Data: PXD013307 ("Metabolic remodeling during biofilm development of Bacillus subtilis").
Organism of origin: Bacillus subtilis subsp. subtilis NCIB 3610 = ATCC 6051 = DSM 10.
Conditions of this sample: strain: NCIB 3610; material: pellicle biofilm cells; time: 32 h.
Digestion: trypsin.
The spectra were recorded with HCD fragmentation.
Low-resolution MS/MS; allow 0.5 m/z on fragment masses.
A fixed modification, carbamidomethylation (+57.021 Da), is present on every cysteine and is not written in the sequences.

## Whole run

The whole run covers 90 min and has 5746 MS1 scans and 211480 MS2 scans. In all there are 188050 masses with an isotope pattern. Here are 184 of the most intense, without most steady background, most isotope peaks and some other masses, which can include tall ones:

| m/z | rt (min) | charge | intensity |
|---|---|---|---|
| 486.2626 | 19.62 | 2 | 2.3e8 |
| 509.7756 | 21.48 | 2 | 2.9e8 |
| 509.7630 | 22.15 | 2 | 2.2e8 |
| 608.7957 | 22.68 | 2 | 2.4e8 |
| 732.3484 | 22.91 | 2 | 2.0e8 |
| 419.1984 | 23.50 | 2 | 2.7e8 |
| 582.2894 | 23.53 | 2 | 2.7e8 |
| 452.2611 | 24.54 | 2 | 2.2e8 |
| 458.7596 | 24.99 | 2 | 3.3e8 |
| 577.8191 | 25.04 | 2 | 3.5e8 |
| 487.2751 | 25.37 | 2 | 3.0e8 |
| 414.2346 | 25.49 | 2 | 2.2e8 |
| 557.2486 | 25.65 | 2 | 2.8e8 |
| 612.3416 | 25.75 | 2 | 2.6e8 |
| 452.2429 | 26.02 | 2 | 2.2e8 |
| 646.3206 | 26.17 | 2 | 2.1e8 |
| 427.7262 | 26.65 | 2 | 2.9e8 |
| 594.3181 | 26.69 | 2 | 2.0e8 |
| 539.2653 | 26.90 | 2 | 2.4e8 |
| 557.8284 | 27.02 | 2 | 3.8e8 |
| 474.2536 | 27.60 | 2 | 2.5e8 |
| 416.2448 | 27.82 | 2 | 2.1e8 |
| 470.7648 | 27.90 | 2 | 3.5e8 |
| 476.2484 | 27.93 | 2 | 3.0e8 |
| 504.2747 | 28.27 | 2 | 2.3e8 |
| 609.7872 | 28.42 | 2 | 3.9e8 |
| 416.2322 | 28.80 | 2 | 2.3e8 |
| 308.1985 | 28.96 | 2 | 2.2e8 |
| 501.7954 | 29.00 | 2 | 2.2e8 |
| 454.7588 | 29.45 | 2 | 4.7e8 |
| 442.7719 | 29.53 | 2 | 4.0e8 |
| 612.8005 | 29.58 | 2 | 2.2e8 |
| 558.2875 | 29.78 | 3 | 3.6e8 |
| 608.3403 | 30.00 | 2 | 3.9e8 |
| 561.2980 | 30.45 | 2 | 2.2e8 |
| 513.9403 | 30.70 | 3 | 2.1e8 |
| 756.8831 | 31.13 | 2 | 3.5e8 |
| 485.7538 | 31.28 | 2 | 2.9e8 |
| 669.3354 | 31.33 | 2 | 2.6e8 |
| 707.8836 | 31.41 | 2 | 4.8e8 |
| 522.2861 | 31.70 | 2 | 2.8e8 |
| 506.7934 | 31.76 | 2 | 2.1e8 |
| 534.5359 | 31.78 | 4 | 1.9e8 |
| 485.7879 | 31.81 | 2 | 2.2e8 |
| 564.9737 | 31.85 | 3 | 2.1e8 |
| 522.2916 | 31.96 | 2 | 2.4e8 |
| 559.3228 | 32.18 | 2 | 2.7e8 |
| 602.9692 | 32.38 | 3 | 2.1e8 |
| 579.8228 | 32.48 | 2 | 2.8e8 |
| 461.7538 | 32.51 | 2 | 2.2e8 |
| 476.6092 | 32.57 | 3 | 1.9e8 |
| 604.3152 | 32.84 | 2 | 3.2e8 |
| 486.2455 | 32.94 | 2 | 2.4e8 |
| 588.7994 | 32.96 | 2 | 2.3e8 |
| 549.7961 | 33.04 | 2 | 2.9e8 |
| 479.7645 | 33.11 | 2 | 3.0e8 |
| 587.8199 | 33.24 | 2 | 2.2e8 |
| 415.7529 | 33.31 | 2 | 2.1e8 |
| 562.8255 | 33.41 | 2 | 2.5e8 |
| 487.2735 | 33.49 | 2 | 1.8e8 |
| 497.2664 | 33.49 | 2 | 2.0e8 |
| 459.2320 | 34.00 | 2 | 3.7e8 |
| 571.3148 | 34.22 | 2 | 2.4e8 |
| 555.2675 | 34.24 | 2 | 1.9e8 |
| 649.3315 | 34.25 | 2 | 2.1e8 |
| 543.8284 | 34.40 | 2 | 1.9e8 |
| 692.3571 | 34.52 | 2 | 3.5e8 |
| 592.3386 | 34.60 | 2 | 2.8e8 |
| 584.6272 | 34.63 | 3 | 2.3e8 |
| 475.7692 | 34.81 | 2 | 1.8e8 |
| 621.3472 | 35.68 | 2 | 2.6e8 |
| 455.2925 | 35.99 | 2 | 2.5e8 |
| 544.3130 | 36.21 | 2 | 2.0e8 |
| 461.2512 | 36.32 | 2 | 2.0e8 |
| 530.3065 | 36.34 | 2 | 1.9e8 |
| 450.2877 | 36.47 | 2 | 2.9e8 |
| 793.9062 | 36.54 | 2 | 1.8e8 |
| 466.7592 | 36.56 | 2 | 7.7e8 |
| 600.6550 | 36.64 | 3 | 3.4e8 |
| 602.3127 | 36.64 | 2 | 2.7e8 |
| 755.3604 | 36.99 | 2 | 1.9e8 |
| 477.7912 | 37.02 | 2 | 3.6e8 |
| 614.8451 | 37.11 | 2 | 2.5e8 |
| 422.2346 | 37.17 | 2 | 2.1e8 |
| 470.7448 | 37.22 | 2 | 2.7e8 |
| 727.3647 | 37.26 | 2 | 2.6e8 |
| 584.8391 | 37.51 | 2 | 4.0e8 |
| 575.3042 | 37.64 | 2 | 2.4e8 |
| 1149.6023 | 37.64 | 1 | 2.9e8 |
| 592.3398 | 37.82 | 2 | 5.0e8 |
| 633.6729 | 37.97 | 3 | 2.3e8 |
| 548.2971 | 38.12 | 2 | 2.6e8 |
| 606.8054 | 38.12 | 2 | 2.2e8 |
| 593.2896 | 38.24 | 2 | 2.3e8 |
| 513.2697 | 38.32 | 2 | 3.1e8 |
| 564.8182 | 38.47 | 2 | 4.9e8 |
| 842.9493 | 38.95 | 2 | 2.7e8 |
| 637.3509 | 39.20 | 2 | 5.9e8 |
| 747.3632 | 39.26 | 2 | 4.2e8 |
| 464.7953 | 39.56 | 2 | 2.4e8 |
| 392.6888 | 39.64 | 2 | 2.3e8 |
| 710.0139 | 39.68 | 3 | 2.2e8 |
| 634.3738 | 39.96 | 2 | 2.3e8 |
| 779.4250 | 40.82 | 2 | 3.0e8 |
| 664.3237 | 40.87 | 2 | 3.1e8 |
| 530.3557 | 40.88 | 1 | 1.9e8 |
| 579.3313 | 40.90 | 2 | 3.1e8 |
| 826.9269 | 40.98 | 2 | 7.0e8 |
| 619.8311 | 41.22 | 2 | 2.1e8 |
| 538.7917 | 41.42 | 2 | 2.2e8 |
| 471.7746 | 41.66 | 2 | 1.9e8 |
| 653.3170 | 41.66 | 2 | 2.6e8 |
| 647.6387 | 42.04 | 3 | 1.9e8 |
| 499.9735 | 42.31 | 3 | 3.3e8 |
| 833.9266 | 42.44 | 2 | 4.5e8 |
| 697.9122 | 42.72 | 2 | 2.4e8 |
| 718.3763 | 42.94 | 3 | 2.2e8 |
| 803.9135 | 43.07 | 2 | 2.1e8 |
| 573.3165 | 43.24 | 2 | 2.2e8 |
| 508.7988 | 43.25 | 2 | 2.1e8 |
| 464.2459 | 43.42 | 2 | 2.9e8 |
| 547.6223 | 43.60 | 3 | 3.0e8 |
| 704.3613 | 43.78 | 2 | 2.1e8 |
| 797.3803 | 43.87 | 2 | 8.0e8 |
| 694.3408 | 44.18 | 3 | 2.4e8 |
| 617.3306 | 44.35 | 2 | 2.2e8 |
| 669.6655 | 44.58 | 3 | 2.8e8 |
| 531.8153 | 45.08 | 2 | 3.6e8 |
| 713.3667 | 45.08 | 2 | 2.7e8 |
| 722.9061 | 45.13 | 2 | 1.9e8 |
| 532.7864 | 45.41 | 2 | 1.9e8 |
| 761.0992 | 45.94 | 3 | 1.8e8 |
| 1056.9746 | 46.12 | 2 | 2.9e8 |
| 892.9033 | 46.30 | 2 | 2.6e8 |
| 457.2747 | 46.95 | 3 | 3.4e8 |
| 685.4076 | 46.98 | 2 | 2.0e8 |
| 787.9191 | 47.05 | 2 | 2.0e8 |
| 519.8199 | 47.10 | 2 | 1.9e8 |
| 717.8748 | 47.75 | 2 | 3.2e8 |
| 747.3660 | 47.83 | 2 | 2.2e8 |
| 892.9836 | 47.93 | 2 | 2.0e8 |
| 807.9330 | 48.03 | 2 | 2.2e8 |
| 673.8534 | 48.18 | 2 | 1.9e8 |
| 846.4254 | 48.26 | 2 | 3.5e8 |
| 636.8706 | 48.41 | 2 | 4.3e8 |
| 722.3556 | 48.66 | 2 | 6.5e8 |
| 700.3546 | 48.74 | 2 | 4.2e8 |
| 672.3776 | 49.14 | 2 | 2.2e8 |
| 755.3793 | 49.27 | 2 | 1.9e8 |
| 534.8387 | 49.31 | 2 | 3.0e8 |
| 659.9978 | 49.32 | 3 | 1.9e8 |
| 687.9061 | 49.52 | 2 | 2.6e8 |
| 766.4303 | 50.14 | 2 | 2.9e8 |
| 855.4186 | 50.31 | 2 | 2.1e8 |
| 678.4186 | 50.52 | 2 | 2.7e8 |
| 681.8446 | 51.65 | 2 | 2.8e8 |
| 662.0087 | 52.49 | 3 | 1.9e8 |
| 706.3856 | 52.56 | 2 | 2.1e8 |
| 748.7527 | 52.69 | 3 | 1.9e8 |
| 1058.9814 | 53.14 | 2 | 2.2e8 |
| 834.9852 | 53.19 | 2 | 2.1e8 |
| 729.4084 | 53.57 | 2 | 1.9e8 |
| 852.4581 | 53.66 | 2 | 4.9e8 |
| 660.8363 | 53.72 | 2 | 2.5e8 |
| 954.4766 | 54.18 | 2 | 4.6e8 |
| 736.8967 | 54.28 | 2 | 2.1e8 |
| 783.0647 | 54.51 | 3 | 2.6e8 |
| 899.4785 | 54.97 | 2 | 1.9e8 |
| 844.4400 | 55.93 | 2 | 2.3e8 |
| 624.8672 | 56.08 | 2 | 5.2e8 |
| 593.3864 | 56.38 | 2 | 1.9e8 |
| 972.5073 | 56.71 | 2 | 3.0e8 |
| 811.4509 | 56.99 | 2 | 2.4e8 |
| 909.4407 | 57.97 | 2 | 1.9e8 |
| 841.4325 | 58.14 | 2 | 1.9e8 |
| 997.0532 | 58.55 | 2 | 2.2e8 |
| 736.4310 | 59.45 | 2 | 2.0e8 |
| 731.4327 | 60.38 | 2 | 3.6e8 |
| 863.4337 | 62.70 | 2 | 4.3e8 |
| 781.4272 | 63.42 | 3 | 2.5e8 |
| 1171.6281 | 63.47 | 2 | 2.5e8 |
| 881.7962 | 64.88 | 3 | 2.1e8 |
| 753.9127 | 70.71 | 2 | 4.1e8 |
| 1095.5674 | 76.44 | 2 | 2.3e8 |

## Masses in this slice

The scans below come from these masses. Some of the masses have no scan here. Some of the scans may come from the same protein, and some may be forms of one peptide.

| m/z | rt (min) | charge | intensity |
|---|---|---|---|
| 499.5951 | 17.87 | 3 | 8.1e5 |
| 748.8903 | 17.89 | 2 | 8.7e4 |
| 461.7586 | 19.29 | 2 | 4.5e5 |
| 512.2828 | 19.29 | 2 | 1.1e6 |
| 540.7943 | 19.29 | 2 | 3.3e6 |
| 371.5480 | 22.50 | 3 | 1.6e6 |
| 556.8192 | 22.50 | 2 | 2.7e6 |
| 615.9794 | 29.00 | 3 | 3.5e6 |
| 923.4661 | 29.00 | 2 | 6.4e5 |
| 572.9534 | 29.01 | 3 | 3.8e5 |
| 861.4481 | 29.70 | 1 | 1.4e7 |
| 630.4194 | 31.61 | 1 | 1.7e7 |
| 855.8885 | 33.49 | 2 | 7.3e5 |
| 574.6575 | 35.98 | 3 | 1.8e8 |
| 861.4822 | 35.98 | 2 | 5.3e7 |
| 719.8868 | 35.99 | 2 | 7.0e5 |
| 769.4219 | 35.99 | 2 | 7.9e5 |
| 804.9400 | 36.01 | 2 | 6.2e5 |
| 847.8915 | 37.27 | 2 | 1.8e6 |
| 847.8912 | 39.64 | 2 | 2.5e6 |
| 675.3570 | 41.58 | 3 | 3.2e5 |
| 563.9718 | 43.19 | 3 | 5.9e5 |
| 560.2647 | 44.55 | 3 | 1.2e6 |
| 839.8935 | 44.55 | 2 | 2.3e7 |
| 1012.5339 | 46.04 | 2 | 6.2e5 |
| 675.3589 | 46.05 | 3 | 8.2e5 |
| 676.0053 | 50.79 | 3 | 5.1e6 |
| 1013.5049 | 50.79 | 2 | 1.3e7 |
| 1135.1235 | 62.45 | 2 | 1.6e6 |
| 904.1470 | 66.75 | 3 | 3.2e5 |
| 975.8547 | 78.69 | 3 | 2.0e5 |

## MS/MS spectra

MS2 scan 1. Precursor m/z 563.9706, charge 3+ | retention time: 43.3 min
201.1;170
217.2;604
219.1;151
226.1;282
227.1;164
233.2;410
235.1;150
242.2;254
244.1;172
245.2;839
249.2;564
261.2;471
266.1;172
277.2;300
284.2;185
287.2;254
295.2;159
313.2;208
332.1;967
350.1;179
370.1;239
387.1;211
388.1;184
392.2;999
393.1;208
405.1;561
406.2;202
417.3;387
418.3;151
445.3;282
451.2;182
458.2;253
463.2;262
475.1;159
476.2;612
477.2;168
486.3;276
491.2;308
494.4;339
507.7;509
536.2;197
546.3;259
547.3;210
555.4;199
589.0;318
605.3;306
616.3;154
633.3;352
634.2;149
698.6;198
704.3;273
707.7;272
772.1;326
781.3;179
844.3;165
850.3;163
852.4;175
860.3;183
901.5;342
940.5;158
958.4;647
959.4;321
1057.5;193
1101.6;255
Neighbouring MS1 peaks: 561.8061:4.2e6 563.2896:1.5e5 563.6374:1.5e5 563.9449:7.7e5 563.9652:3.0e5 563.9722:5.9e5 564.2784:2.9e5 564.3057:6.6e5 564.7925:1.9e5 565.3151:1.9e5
Fragment matches:
- b2, 242.2
- b4++ or y2-NH3, 244.1
- y2, 261.2
- y6++, 295.2
- y4-H2O, 387.1
- y4, 405.1
- y4 13C, 406.2
- y10++, 451.2
- y5, 476.2
- y5 13C, 477.2
- b4, 486.3
- b5-NH3, 616.3
- b5, 633.3
- b5 13C, 634.2
- y7, 704.3
- y16++, 781.3
- y9, 844.3
- y11, 958.4
- y11 13C, 959.4
- y12, 1057.5
- b11, 1101.6
Potential peptides: {"KIPFFVGGS[Dehydrated]ADLAGSNK": 0.85}
From: Transketolase (tkt, P45694)

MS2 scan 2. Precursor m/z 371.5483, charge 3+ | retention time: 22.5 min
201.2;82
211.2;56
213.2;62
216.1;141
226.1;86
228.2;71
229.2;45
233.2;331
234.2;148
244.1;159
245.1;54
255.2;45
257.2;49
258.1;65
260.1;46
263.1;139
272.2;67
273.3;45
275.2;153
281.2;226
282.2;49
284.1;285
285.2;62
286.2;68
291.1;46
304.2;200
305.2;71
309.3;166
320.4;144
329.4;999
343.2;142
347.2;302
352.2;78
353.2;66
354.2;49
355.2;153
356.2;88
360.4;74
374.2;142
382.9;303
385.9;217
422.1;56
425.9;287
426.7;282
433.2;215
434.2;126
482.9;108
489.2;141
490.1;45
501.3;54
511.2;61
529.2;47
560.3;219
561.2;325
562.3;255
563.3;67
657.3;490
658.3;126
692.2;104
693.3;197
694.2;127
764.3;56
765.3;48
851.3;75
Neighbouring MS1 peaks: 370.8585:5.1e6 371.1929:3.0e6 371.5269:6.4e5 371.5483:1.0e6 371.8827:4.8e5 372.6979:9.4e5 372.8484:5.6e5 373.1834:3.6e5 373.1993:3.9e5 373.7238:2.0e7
Fragment matches:
- a2, 216.1
- b2-H2O, 226.1
- b2, 244.1
- y2-H2O, 257.2
- y2-NH3, 258.1
- y2, 275.2
- y6++, 329.4
- b3, 343.2
- y3, 374.2
- y7++, 385.9
- y4, 489.2
- y4 13C, 490.1
- y5, 560.3
- y6, 657.3
- y6 13C, 658.3
Potential peptides: {"NEVLPADVKK": 0.99}
From: Transketolase (tkt, P45694)

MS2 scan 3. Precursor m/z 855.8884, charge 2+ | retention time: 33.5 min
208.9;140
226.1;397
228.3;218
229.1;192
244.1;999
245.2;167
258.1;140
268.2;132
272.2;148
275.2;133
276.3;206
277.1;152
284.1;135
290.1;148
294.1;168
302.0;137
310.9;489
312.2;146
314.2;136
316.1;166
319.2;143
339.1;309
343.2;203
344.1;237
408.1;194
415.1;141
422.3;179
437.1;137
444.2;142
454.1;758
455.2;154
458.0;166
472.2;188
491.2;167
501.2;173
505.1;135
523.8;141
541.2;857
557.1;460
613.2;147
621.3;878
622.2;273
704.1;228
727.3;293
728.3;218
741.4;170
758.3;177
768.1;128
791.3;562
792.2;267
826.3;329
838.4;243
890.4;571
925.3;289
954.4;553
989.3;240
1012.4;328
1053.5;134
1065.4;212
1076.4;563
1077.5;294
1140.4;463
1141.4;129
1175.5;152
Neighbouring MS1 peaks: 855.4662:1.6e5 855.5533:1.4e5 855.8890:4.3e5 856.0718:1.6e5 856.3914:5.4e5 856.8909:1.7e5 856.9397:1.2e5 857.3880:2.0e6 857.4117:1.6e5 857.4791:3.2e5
Fragment matches:
- b2-H2O, 226.1
- b2, 244.1
- y2-H2O, 272.2
- y2, 290.1
- b3-H2O, 339.1
- y3, 437.1
- a4, 444.2
- b4-H2O, 454.1
- b4, 472.2
- y5, 621.3
- y5 13C, 622.2
- y6, 768.1
- y14++, 791.3
- b8-H2O or y7-NH3, 838.4
- y8, 954.4
- y9, 1053.5
- y10, 1140.4
- y10 13C, 1141.4
Potential peptides: {"ENIDVSVVSM[Oxidation]PSM[Oxidation]DR": 0.99}
From: Transketolase (tkt, P45694)

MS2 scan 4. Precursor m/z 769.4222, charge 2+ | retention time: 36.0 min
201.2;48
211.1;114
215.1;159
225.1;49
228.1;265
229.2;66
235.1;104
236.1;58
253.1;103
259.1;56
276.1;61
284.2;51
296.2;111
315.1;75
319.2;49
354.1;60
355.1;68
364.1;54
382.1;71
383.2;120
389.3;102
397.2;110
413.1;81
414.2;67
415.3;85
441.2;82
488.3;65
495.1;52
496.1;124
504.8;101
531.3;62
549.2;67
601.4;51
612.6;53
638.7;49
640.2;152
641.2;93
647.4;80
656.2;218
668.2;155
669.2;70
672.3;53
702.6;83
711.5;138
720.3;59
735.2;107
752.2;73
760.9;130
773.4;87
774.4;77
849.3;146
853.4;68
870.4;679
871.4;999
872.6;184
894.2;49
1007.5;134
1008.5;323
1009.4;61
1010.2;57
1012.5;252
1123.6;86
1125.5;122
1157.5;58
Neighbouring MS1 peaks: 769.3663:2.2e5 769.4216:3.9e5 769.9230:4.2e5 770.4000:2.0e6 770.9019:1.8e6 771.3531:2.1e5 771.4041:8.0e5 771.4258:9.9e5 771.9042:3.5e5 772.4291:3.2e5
Fragment matches:
- b2-NH3, 211.1
- b2, 228.1
- y2-NH3, 259.1
- y2, 276.1
- b3, 315.1
- b7++, 383.2
- y3, 389.3
- y4, 488.3
- b5, 531.3
- y5, 601.4
- a6, 640.2
- b6, 668.2
- b6 13C, 669.2
- y6, 672.3
- y7, 773.4
- b8-NH3, 849.3
- y8-NH3, 853.4
- y8, 870.4
- y9, 1007.5
Potential peptides: {"VQSTDHPTALVLTR": 0.99}
From: Transketolase (tkt, P45694)

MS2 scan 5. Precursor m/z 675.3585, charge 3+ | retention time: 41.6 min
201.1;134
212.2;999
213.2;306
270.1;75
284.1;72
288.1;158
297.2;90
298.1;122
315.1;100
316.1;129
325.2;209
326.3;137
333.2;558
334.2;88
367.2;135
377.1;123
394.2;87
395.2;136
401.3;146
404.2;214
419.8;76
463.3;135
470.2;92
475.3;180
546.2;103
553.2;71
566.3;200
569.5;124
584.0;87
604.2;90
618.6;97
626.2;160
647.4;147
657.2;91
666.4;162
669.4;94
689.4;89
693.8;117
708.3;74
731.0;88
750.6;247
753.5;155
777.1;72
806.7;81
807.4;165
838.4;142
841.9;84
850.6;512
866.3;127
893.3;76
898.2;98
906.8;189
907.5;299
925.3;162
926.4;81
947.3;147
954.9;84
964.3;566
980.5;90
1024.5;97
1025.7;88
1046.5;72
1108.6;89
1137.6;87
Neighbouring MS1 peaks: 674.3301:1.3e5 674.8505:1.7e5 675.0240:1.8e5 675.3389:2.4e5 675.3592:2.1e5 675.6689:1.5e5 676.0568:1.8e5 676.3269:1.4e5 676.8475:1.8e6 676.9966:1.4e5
Fragment matches:
- b2, 212.2
- a3, 297.2
- y2-H2O, 315.1
- y2-NH3, 316.1
- b3, 325.2
- y2, 333.2
- b4-H2O, 394.2
- b4-NH3, 395.2
- y3, 404.2
- y4, 475.3
- y5, 546.2
- y6, 647.4
- precursor-H2O+++, 669.4
- b13++, 689.4
- y13++, 693.8
- b14-H2O++, 731.0
- y14++, 750.6
- y16++, 850.6
- y17++, 907.5
- y18++, 964.3
Potential peptides: {"PNLSLIRPADGNETAAAWK": 0.99}
From: Transketolase (tkt, P45694)

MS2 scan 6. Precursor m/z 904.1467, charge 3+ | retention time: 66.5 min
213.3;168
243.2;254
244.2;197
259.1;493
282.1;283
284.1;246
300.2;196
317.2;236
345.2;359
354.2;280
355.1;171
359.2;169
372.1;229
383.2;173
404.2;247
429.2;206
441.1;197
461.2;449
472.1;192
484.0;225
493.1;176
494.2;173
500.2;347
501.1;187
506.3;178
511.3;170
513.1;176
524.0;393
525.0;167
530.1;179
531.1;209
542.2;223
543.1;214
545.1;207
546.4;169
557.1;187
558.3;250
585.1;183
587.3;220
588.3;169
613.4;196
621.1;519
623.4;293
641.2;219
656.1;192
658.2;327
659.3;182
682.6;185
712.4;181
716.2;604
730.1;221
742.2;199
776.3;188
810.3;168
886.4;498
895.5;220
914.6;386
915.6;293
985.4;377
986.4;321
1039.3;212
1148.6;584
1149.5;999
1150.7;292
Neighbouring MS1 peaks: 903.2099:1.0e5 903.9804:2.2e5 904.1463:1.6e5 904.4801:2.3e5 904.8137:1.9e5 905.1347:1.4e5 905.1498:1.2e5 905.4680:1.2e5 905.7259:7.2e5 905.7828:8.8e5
Fragment matches:
- b3, 345.2
- b5, 557.1
- y7-H2O or y14-H2O++, 712.4
- y20++, 985.4
Potential peptides: {"NETPDALLIASGSEVGLAIEAQAELAK": 0.45}
From: Transketolase (tkt, P45694), if the peptide is right

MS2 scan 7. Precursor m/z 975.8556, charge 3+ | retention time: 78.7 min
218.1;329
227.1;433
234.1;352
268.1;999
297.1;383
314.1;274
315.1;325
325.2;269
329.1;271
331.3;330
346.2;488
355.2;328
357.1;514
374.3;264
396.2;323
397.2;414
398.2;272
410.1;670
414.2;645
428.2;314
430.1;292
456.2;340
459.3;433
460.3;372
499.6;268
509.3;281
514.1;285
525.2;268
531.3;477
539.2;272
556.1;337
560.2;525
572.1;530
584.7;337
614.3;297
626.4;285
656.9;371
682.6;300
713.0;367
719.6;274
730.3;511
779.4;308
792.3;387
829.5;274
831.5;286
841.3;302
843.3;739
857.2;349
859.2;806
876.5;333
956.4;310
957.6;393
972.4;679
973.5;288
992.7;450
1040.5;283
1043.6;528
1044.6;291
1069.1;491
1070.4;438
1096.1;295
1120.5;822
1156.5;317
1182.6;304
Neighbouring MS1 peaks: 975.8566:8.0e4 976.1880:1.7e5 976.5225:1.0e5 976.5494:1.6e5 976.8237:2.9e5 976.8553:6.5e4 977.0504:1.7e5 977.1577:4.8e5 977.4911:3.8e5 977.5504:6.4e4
Fragment matches:
- y2, 218.1
- y3-NH3, 314.1
- b6++, 329.1
- y3, 331.3
- y8++, 430.1
- b4, 459.3
- y5-NH3, 514.1
- y5, 531.3
- b5, 560.2
- y7, 730.3
- b8, 843.3
- b17++, 857.2
- y8, 859.2
- b9, 956.4
- y9, 972.4
- y9 13C, 973.5
- y10, 1043.6
- y10 13C, 1044.6
- y11, 1156.5
- b11, 1182.6
Potential peptides: {"SKNETPDALLIASGSEVGLAIEAQAELAK": 0.99}
From: Transketolase (tkt, P45694)

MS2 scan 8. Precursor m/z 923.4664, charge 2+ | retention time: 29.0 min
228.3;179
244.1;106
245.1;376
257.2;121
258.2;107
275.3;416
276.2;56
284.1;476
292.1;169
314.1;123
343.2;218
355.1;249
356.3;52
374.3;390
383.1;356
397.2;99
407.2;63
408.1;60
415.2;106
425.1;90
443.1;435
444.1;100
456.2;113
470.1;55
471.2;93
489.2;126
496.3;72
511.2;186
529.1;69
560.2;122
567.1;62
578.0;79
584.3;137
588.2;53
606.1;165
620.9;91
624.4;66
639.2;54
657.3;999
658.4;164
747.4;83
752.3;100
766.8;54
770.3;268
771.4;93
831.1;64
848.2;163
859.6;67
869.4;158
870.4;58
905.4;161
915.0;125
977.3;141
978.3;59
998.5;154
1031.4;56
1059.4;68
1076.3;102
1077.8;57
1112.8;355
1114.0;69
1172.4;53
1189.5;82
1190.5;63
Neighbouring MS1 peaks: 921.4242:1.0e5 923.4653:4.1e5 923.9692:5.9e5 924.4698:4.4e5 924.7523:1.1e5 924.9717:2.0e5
Relative to scan 2, the neutral mass is about 733.30 Da heavier. The peaks in common include that scan's y2, y3, y4, y5 and y6. Moved by the same mass: scan 2's b2 to 977.3 (b8 here), b3 to 1076.3 (b9 here).
Fragment matches:
- y2-H2O, 257.2
- y2, 275.3
- b3, 314.1
- y3, 374.3
- b4-H2O, 425.1
- b4, 443.1
- b4 13C, 444.1
- y4-H2O, 471.2
- y4, 489.2
- y5, 560.2
- b5-H2O, 588.2
- b5, 606.1
- y11++, 620.9
- y6-H2O, 639.2
- y6, 657.3
- y6 13C, 658.4
- y13++, 766.8
- y7, 770.3
- y7 13C, 771.4
- b7-NH3, 831.1
- b7, 848.2
- y8, 869.4
- y8 13C, 870.4
- b8, 977.3
- b8 13C, 978.3
- y9, 998.5
- b9-NH3, 1059.4
- b9, 1076.3
- y10, 1112.8
- y10 13C, 1114.0
- b10-NH3, 1172.4
- b10, 1189.5
- b10 13C, 1190.5
Potential peptides: {"[Gln->pyro-Glu]-QSDEYKNEVLPADVKK": 0.99}
From: Transketolase (tkt, P45694)

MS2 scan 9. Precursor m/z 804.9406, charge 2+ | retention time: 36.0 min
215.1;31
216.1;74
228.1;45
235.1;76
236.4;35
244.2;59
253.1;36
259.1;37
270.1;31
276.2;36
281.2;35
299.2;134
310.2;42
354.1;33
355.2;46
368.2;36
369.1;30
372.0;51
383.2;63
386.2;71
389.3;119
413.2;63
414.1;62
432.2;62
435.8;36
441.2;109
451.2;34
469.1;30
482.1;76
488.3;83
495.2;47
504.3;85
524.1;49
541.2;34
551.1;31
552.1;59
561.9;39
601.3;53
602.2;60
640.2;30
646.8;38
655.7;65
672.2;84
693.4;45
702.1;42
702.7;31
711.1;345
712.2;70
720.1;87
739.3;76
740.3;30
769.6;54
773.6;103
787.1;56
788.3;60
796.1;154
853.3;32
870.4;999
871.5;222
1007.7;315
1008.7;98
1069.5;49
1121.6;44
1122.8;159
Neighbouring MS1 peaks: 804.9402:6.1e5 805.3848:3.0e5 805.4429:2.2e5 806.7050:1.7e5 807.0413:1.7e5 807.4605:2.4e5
Compared with scan 4, this peptide measures about 71.04 Da heavier. The two peak together, so the shorter may have broken off the longer in the ion source. Shared peaks include scan 4's y2, y3, y4, y5, y7, y8 and y9. Moved by the same mass: scan 4's b2 to 299.2 (b3 here), b3 to 386.2 (b4 here), b6 to 739.3 (b7 here).
Fragment matches:
- y2, 276.2
- b3-H2O, 281.2
- b3, 299.2
- b4-H2O, 368.2
- b4, 386.2
- y3, 389.3
- y8++, 435.8
- y4, 488.3
- y9++, 504.3
- y5, 601.3
- y13-H2O++, 711.1
- y13++, 720.1
- b7, 739.3
- b7 13C, 740.3
- y7, 773.6
- precursor-H2O++, 796.1
- y8, 870.4
- y8 13C, 871.5
- y9, 1007.7
- y9 13C, 1008.7
- b11, 1121.6
- y10, 1122.8
Potential peptides: {"AVQSTDHPTALVLTR": 0.99}
From: Transketolase (tkt, P45694)

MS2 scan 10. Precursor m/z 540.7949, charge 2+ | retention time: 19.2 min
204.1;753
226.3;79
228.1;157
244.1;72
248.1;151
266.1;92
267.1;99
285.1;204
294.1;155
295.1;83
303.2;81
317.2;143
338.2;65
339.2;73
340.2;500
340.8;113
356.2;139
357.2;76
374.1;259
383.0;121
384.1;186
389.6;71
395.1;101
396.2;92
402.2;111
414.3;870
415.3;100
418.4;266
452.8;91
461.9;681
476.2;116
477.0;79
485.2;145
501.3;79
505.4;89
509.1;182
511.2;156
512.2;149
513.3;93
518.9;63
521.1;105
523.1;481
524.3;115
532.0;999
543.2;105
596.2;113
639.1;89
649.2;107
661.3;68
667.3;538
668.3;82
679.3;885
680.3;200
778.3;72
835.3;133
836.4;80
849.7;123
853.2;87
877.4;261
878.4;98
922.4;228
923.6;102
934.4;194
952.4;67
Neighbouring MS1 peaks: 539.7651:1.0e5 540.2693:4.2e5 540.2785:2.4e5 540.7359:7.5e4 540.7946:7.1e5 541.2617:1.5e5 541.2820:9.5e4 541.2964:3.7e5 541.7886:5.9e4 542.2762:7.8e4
Fragment matches:
- y2, 204.1
- b4-H2O, 285.1
- y3, 317.2
- y7++, 340.2
- a5, 374.1
- b5-H2O, 384.1
- y8++, 389.6
- b5, 402.2
- y4, 414.3
- y4 13C, 415.3
- y9++, 418.4
- y10++, 461.9
- y5, 485.2
- a6, 511.2
- b6-H2O, 521.1
- precursor-H2O++, 532.0
- b7, 596.2
- b8-H2O, 649.2
- y7-H2O, 661.3
- b8, 667.3
- b8 13C, 668.3
- y7, 679.3
- y7 13C, 680.3
- y8, 778.3
- y9, 835.3
- y9 13C, 836.4
- b10, 877.4
- b10 13C, 878.4
- y10, 922.4
- y10 13C, 923.6
- b11, 934.4
Potential peptides: {"GTSGVHGAPLGK": 0.99}
From: Transketolase (tkt, P45694)

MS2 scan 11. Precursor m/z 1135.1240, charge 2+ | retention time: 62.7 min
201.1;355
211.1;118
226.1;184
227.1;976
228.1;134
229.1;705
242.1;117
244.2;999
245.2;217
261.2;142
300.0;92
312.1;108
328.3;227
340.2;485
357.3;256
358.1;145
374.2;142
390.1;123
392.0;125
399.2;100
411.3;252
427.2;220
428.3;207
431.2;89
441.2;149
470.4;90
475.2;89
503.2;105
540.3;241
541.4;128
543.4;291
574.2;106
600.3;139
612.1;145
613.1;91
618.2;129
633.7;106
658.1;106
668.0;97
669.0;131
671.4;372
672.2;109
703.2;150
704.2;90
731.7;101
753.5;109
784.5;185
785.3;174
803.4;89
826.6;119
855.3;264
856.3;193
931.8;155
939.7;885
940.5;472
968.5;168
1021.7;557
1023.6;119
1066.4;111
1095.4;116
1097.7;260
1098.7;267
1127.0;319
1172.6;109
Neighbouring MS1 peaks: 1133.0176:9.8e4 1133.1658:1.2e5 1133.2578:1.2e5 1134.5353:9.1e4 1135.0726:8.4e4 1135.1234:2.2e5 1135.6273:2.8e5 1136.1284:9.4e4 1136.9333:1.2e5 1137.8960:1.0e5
Fragment matches:
- a2, 201.1
- b2-H2O, 211.1
- y2-H2O, 226.1
- y2-NH3, 227.1
- b2, 229.1
- y2, 244.2
- y3-NH3, 340.2
- y3, 357.3
- b3-H2O, 374.2
- b3, 392.0
- y5, 543.4
- b5-H2O, 600.3
- b5, 618.2
- y6, 671.4
- y6 13C, 672.2
- y7 or b7-H2O, 784.5
- y15++, 826.6
- y17++, 939.7
- y9, 968.5
- y10, 1097.7
- precursor-NH3++, 1127.0
- b10, 1172.6
Potential peptides: {"EVYPELAEQLELAIKGELPK": 0.99}
From: Transketolase (tkt, P45694)

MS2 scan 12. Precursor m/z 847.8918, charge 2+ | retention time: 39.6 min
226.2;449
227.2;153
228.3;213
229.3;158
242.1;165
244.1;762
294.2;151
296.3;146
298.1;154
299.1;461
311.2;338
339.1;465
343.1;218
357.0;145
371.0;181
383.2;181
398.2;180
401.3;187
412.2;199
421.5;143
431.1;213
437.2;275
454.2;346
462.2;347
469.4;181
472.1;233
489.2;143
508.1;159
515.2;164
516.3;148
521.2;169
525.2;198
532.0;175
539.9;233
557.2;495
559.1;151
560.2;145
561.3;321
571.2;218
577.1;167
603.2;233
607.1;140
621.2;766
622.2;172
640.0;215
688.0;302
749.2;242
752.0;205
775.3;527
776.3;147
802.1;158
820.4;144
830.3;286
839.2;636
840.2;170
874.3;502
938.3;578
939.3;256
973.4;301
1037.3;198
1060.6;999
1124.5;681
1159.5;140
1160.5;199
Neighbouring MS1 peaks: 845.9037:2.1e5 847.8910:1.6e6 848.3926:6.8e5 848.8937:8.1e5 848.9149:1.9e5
Compared with scan 3, this peptide measures about 15.99 Da lighter. The peaks in common include scan 3's b2, b4, y3 and y5. Shifted by that mass: scan 3's y8 to 938.3, y9 to 1037.3, y10 to 1124.5.
Fragment matches:
- b2-H2O, 226.2
- b2, 244.1
- b3-H2O, 339.1
- b3, 357.0
- y3, 437.2
- b4-H2O, 454.2
- b4, 472.1
- b5, 571.2
- y5-H2O or y11-H2O++, 603.2
- y5, 621.2
- y5 13C, 622.2
- y8, 938.3
- y8 13C, 939.3
- y9, 1037.3
- y10, 1124.5
Potential peptides: {"ENIDVSVVSMPSM[Oxidation]DR": 0.99}
From: Transketolase (tkt, P45694)

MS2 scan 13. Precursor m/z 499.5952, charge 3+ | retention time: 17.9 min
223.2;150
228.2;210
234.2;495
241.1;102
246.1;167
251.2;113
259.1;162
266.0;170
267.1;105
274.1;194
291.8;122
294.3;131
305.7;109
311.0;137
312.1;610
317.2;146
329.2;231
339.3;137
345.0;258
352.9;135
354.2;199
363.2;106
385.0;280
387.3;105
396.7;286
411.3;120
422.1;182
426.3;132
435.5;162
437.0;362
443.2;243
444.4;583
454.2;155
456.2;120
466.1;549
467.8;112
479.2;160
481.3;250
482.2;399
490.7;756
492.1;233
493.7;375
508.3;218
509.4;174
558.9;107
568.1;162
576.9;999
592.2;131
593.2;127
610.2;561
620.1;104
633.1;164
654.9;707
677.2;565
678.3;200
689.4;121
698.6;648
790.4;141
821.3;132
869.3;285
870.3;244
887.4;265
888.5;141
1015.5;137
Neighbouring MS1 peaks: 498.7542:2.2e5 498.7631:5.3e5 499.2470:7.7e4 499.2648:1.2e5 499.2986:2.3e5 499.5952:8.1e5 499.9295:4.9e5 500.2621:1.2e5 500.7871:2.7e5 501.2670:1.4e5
Fragment matches:
- y2, 234.2
- b3, 246.1
- b7++, 305.7
- y6++ or y10+++, 339.3
- b8++, 354.2
- y3, 363.2
- y13+++, 437.0
- y8++, 444.4
- y14+++, 466.1
- b5, 482.2
- y4, 492.1
- precursor-H2O+++, 493.7
- y10++, 508.3
- y11++, 576.9
- b7, 610.2
- y5, 620.1
- y13++, 654.9
- y6, 677.2
- y6 13C, 678.3
- y14++, 698.6
- y7, 790.4
- y8, 887.4
- y8 13C, 888.5
- y10, 1015.5
Potential peptides: {"TSGVHGAPLGKEESK": 0.99}
From: Transketolase (tkt, P45694)

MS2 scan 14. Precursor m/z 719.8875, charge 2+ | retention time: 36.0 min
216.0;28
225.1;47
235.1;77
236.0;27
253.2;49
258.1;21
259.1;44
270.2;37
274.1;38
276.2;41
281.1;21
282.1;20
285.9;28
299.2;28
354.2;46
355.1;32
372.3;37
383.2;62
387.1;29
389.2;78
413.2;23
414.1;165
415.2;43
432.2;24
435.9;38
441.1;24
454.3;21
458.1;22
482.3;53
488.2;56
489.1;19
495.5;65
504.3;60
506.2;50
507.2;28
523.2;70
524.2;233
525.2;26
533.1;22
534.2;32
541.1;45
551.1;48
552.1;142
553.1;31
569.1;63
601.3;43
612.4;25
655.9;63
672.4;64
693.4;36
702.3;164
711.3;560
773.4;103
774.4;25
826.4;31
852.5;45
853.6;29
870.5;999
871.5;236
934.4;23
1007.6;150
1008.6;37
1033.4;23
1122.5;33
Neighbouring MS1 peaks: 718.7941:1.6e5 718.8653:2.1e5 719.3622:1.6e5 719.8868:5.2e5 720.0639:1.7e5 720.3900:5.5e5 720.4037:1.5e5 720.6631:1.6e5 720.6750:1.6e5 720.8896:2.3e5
Compared with scan 4, this peptide measures about 99.07 Da lighter. The two peak together, so the shorter may have broken off the longer in the ion source. The peaks in common include scan 4's y2, y3, y4, y5, y6, y7, y8 and y9. Shifted by that mass: scan 4's b3 to 216.0 (b2 here), b5 to 432.2 (b4 here), b6 to 569.1 (b5 here).
Fragment matches:
- b2, 216.0
- y2-NH3, 259.1
- y2, 276.2
- y3, 389.2
- b4-H2O, 414.1
- b4, 432.2
- y4, 488.2
- y4 13C, 489.1
- y9++, 504.3
- a5, 541.1
- b5-H2O, 551.1
- b5-NH3, 552.1
- b5-NH3 13C, 553.1
- b5, 569.1
- y5, 601.3
- y6, 672.4
- precursor-H2O++, 711.3
- y7, 773.4
- y7 13C, 774.4
- y8-H2O, 852.5
- y8, 870.5
- y8 13C, 871.5
- b9-NH3, 934.4
- y9, 1007.6
- y9 13C, 1008.6
- b10-NH3, 1033.4
- y10, 1122.5
Potential peptides: {"QSTDHPTALVLTR": 0.99}
From: Transketolase (tkt, P45694)

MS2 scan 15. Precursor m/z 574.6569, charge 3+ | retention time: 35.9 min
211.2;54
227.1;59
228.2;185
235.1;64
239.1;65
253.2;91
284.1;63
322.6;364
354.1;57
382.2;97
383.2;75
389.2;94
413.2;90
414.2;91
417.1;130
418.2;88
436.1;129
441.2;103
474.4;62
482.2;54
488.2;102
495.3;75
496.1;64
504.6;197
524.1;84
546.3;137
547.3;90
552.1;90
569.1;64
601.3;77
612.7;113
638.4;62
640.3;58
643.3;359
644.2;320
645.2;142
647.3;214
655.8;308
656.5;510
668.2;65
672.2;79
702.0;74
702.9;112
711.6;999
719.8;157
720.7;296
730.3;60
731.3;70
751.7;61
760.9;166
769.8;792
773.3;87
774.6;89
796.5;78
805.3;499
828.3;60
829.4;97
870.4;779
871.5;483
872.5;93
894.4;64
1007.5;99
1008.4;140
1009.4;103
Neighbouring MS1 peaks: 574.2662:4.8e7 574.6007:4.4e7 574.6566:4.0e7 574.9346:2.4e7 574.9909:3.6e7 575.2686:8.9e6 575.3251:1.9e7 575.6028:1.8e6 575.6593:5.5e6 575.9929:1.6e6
Compared with scan 9, this peptide measures about 113.08 Da heavier. The two peak together, so the shorter may have broken off the longer in the ion source. Shared peaks include that scan's y4, y5, y7, y8, y8++, y9, y9++ and y13++.
Fragment matches:
- b3, 284.1
- y3, 389.2
- y8++, 436.1
- b5-NH3, 482.2
- y4, 488.2
- y9-H2O++, 495.3
- y9++, 504.6
- y5, 601.3
- y11++, 612.7
- y12++, 655.8
- y6, 672.2
- y13++, 719.8
- y14++, 769.8
- y7, 773.3
- b15++, 774.6
- y15++, 805.3
- y8, 870.4
- y8 13C, 871.5
- y9, 1007.5
Potential peptides: {"LAVQSTDHPTALVLTR": 0.99}
From: Transketolase (tkt, P45694)

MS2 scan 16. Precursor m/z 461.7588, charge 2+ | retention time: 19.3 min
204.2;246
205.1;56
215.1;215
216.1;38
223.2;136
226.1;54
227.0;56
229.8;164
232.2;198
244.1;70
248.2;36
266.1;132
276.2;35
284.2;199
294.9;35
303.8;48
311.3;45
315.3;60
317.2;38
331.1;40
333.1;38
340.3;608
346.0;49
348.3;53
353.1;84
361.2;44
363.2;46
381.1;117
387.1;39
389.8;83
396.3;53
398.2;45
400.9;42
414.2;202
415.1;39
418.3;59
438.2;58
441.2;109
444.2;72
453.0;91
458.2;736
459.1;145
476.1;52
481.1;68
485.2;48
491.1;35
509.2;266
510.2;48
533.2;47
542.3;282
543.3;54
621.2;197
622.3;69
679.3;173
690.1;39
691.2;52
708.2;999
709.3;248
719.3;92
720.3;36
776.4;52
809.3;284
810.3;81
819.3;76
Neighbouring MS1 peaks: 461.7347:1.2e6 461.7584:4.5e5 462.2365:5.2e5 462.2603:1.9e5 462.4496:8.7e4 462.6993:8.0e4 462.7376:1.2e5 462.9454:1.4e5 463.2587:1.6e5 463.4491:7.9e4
Against scan 10, the neutral mass is about 158.07 Da lighter. The two peak together, so the shorter may have broken off the longer in the ion source. Recurring here: that scan's y2, y3, y4, y5, y7, y7++ and y8++. Shifted by that mass: scan 10's b5 to 244.1 (b3 here), b7 to 438.2 (b5 here), b8 to 509.2 (b6 here), b10 to 719.3 (b8 here), b11 to 776.4 (b9 here).
Fragment matches:
- y2, 204.2
- b3-H2O, 226.1
- b3, 244.1
- y3, 317.2
- y7++, 340.3
- a4, 353.1
- b4-H2O, 363.2
- b4, 381.1
- y8++, 389.8
- y4-H2O, 396.3
- y4, 414.2
- y4 13C, 415.1
- b5, 438.2
- precursor-H2O++, 453.0
- y5, 485.2
- b6-H2O, 491.1
- b6, 509.2
- b6 13C, 510.2
- y6, 542.3
- y6 13C, 543.3
- y7, 679.3
- b8, 719.3
- b8 13C, 720.3
- b9, 776.4
Potential peptides: {"SGVHGAPLGK": 0.99}
From: Transketolase (tkt, P45694)

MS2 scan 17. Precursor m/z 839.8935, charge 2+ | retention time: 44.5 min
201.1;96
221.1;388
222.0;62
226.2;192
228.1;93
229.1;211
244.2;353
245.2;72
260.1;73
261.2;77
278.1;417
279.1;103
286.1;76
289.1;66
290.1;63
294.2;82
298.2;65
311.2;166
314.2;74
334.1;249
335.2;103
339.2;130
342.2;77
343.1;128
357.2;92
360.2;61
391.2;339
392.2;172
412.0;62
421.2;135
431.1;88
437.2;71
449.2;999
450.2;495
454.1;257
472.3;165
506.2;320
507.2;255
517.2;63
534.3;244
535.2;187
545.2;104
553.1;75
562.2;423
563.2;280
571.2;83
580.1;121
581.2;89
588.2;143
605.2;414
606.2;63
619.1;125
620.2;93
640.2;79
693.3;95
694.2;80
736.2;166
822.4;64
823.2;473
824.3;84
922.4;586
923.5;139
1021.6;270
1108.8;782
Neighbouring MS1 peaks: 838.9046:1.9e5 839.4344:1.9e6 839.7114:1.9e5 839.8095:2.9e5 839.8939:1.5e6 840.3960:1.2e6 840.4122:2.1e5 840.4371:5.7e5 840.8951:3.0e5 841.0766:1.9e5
Compared with scan 12, the neutral mass is about 16.00 Da lighter. Shared peaks include scan 12's b2, b3, b4 and b5. Shifted by that mass: scan 12's y3 to 421.2, y5 to 605.2, y8 to 922.4, y9 to 1021.6, y10 to 1108.8.
Fragment matches:
- b2-H2O, 226.2
- b2, 244.2
- b3-H2O, 339.2
- b3, 357.2
- y7++, 412.0
- y3, 421.2
- b4-H2O, 454.1
- b4, 472.3
- b5-H2O, 553.1
- b5, 571.2
- y5-NH3, 588.2
- y5, 605.2
- y5 13C, 606.2
- b6-H2O, 640.2
- y6, 736.2
- y7, 823.2
- y7 13C, 824.3
- y8, 922.4
- y8 13C, 923.5
- y9, 1021.6
- y10, 1108.8
Potential peptides: {"ENIDVSVVSMPSMDR": 0.99}
From: Transketolase (tkt, P45694)

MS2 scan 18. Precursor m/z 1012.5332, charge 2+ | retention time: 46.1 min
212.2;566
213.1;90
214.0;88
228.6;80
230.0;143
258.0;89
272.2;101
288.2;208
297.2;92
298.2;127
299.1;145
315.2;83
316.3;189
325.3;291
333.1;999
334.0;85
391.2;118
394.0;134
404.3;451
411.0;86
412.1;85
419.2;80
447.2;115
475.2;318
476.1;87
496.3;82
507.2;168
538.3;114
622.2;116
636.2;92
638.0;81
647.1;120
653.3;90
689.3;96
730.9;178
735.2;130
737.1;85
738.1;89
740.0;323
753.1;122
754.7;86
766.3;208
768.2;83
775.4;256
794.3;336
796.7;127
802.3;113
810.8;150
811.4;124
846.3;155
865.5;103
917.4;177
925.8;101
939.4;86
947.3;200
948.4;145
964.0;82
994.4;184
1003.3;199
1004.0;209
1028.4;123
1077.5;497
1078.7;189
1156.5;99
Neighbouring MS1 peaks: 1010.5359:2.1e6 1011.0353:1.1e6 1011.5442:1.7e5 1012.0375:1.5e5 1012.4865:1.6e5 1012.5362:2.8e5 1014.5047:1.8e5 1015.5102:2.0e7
The same neutral mass as scan 5, at another charge, but 5 min later. Recurring here: scan 5's b2, b3, y2, y3, y4 and y18++.
Fragment matches:
- b2, 212.2
- a3, 297.2
- y2-H2O, 315.2
- b3, 325.3
- y2, 333.1
- b4-H2O, 394.0
- y3, 404.3
- y4, 475.2
- y4 13C, 476.1
- b5-H2O, 507.2
- b14++, 740.0
- b7, 794.3
- y9, 947.3
- y9 13C, 948.4
- y18++, 964.0
- precursor-H2O++, 1003.3
- b10, 1077.5
- b10 13C, 1078.7
Potential peptides: {"PNLSLIRPADGNETAAAWK": 0.99}
From: Transketolase (tkt, P45694)

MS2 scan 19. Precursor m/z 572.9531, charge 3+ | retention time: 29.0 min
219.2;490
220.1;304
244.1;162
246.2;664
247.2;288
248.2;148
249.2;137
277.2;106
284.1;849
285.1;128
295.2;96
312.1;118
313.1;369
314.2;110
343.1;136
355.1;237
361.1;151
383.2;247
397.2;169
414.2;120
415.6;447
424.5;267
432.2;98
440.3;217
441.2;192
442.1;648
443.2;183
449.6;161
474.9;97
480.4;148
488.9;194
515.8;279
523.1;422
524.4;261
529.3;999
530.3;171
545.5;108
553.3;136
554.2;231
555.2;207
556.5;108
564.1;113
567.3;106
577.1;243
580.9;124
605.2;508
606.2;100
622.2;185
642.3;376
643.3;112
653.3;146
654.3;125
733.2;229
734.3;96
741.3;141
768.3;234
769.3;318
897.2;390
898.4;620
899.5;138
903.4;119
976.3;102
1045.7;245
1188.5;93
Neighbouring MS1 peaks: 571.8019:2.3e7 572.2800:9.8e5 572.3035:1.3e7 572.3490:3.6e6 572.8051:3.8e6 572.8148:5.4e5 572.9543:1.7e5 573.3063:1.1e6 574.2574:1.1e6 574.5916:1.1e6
Fragment matches:
- y2, 246.2
- b3-H2O, 313.1
- y3-H2O, 343.1
- y3, 361.1
- y4-H2O or y11-H2O+++, 414.2
- y4, 432.2
- b4-H2O, 442.1
- b4-H2O 13C, 443.2
- b8++, 488.9
- y5, 529.3
- y5 13C, 530.3
- b5-H2O, 605.2
- b5-H2O 13C, 606.2
- y6, 642.3
- y7, 741.3
- b8, 976.3
- b10, 1188.5
Potential peptides: {"QSDEYKNE[Dehydrated]VLPADVK": 0.80}
From: Transketolase (tkt, P45694), if the peptide is right

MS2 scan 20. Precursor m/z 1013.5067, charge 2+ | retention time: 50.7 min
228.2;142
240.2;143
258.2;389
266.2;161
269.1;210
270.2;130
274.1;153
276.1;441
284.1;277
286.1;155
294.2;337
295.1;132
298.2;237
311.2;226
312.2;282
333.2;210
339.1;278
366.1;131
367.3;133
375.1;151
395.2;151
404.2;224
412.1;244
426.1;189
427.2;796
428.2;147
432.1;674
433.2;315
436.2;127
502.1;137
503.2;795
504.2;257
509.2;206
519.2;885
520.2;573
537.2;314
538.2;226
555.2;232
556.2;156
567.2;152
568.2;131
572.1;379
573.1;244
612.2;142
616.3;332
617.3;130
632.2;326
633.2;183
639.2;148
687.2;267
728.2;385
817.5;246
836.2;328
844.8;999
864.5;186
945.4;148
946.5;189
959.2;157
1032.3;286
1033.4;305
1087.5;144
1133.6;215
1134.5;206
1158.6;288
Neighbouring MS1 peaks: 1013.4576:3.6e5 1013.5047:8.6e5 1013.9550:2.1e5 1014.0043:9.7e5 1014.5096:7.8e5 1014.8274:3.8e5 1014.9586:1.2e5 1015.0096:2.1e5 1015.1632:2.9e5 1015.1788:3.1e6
Fragment matches:
- y2, 276.1
- a3, 311.2
- b3, 339.1
- y3, 375.1
- y4, 432.1
- b4, 436.2
- y5, 503.2
- y5 13C, 504.2
- a5, 509.2
- b5-H2O, 519.2
- b5, 537.2
- y6, 616.3
- y6 13C, 617.3
- b6-H2O, 632.2
- y7, 687.2
- y16++, 844.8
- y9, 945.4
- y10, 1032.3
- y11, 1133.6
Potential peptides: {"[Gln->pyro-Glu]-QNLPTIDQTSEEALAGVEK": 0.99}
From: Transketolase (tkt, P45694)

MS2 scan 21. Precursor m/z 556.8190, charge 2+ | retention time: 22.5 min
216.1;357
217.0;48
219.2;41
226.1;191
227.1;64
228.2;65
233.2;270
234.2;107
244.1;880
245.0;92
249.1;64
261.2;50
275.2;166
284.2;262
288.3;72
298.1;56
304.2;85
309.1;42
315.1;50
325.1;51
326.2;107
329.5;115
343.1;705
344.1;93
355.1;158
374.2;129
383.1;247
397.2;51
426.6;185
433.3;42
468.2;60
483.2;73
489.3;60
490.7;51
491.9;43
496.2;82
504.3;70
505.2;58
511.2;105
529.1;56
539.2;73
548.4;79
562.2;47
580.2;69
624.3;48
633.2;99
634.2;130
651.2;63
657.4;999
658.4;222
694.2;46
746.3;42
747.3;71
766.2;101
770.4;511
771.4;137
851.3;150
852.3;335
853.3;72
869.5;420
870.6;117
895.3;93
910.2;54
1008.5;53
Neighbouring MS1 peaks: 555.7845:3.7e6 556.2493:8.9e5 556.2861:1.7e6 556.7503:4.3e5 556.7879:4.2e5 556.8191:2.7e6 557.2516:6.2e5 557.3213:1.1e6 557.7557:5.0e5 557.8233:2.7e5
Same neutral mass as scan 2, at another charge and at about the same time. Recurring here: that scan's b2, b3, y2, y3, y4, y6 and y6++.
Fragment matches:
- a2, 216.1
- b2-H2O, 226.1
- b2, 244.1
- y2, 275.2
- a3, 315.1
- b3-H2O, 325.1
- b3-NH3, 326.2
- y6++, 329.5
- b3, 343.1
- y3, 374.2
- y4, 489.3
- b6, 624.3
- y6, 657.4
- y6 13C, 658.4
- y7, 770.4
- y7 13C, 771.4
- y8, 869.5
- y8 13C, 870.6
Potential peptides: {"NEVLPADVKK": 0.99}
From: Transketolase (tkt, P45694)

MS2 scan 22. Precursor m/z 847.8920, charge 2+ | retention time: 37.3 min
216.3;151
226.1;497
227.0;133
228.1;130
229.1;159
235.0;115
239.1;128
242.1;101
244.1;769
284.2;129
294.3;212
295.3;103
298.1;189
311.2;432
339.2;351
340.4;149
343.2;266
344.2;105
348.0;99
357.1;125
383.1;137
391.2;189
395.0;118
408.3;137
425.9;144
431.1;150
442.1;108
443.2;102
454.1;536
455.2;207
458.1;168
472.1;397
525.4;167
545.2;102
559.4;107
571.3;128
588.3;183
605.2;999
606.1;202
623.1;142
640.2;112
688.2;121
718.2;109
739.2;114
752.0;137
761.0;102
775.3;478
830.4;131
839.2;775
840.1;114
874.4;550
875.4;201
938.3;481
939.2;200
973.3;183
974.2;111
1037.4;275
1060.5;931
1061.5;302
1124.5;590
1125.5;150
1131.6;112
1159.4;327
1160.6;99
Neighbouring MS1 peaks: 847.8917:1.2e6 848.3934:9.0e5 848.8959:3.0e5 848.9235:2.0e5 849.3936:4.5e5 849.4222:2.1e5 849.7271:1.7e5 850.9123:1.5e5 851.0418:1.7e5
Same precursor as scan 12, but 2 min earlier. A modification may sit on another residue here, which would move the fragments between the two sites. Shared peaks include that scan's b2, b3, b4, b5, y8, y9 and y10.
Fragment matches:
- b2-H2O, 226.1
- b2, 244.1
- b3-H2O, 339.2
- b3, 357.1
- b4-H2O, 454.1
- b4, 472.1
- b5, 571.3
- y5, 605.2
- y5 13C, 606.1
- b6-H2O, 640.2
- y8, 938.3
- y8 13C, 939.2
- y9, 1037.4
- y10, 1124.5
- y10 13C, 1125.5
Potential peptides: {"ENIDVSVVSM[Oxidation]PSMDR": 0.98}
From: Transketolase (tkt, P45694)

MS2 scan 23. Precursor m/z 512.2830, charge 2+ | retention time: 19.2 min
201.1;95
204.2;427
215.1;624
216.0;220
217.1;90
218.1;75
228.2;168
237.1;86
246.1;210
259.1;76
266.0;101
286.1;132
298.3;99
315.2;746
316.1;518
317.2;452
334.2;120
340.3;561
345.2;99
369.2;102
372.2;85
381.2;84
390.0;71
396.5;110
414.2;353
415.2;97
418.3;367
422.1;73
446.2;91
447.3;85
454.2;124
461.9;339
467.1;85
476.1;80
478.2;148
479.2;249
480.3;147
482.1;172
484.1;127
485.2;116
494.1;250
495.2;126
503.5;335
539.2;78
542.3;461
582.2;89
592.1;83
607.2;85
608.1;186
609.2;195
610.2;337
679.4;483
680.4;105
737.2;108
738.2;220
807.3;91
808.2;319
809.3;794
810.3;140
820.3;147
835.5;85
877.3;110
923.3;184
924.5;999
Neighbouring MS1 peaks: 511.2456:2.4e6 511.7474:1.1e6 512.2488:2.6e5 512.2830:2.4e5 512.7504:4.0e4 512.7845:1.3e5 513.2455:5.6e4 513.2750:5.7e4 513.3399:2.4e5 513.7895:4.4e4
Relative to scan 10, this peptide measures about 57.02 Da lighter. The two peak together, so the shorter may have broken off the longer in the ion source. Recurring here: scan 10's y2, y4, y7, y7++, y8++, y9, y9++ and y10++. Moved by the same mass: scan 10's b5 to 345.2 (b4 here), b7 to 539.2 (b6 here), b8 to 610.2 (b7 here).
Fragment matches:
- y2, 204.2
- b3-H2O, 228.2
- b3, 246.1
- y7++, 340.3
- b4, 345.2
- y8++, 390.0
- y4, 414.2
- y4 13C, 415.2
- y9++, 418.3
- a5, 454.2
- y10++, 461.9
- precursor-H2O++, 503.5
- b6, 539.2
- y6, 542.3
- a7, 582.2
- b7, 610.2
- y7, 679.4
- y7 13C, 680.4
- y9, 835.5
Potential peptides: {"TSGVHGAPLGK": 0.99}
From: Transketolase (tkt, P45694)

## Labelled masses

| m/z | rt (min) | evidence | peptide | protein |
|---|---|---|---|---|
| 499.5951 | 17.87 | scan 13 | TSGVHGAPLGKEESK | tkt |
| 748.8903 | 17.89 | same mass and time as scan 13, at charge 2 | TSGVHGAPLGKEESK | tkt |
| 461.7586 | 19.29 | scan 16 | SGVHGAPLGK | tkt |
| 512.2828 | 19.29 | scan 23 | TSGVHGAPLGK | tkt |
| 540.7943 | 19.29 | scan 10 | GTSGVHGAPLGK | tkt |
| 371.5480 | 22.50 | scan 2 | NEVLPADVKK | tkt |
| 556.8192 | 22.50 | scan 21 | NEVLPADVKK | tkt |
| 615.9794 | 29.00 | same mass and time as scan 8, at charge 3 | [Gln->pyro-Glu]-QSDEYKNEVLPADVKK | tkt |
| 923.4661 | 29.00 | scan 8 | [Gln->pyro-Glu]-QSDEYKNEVLPADVKK | tkt |
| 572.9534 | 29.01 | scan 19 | QSDEYKNE[Dehydrated]VLPADVK (uncertain) | tkt, if the peptide is right |
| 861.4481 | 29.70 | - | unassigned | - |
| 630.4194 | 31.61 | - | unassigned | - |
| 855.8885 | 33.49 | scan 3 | ENIDVSVVSM[Oxidation]PSM[Oxidation]DR | tkt |
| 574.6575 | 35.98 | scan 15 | LAVQSTDHPTALVLTR | tkt |
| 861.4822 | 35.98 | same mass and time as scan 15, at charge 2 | LAVQSTDHPTALVLTR | tkt |
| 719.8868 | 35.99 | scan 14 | QSTDHPTALVLTR | tkt |
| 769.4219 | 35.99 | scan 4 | VQSTDHPTALVLTR | tkt |
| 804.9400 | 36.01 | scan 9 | AVQSTDHPTALVLTR | tkt |
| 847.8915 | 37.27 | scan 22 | ENIDVSVVSM[Oxidation]PSMDR | tkt |
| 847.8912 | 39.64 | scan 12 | ENIDVSVVSMPSM[Oxidation]DR | tkt |
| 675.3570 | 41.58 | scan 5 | PNLSLIRPADGNETAAAWK | tkt |
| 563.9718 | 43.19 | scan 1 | KIPFFVGGS[Dehydrated]ADLAGSNK | tkt |
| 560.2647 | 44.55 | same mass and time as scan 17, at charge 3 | ENIDVSVVSMPSMDR | tkt |
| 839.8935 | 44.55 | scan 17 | ENIDVSVVSMPSMDR | tkt |
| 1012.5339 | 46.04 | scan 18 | PNLSLIRPADGNETAAAWK | tkt |
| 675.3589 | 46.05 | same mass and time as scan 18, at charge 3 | PNLSLIRPADGNETAAAWK | tkt |
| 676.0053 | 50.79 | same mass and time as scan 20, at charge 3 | [Gln->pyro-Glu]-QNLPTIDQTSEEALAGVEK | tkt |
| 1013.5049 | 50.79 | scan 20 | [Gln->pyro-Glu]-QNLPTIDQTSEEALAGVEK | tkt |
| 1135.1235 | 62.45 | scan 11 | EVYPELAEQLELAIKGELPK | tkt |
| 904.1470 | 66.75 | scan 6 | NETPDALLIASGSEVGLAIEAQAELAK (only a guess) | tkt, if the peptide is right |
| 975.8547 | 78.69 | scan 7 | SKNETPDALLIASGSEVGLAIEAQAELAK | tkt |

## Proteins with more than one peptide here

- Scans 1, 2, 3, 4, 5, 7, 8, 9, 10, 11, 12, 13, 14, 15, 16, 17, 18, 20, 21, 22 and 23: 16 peptides of Transketolase (tkt, P45694). These scans cover residues 257-272, 320-339, 370-386, 486-539, 547-590 and 594-609 of its 667 residues. Scans 6 and 19 may belong here too.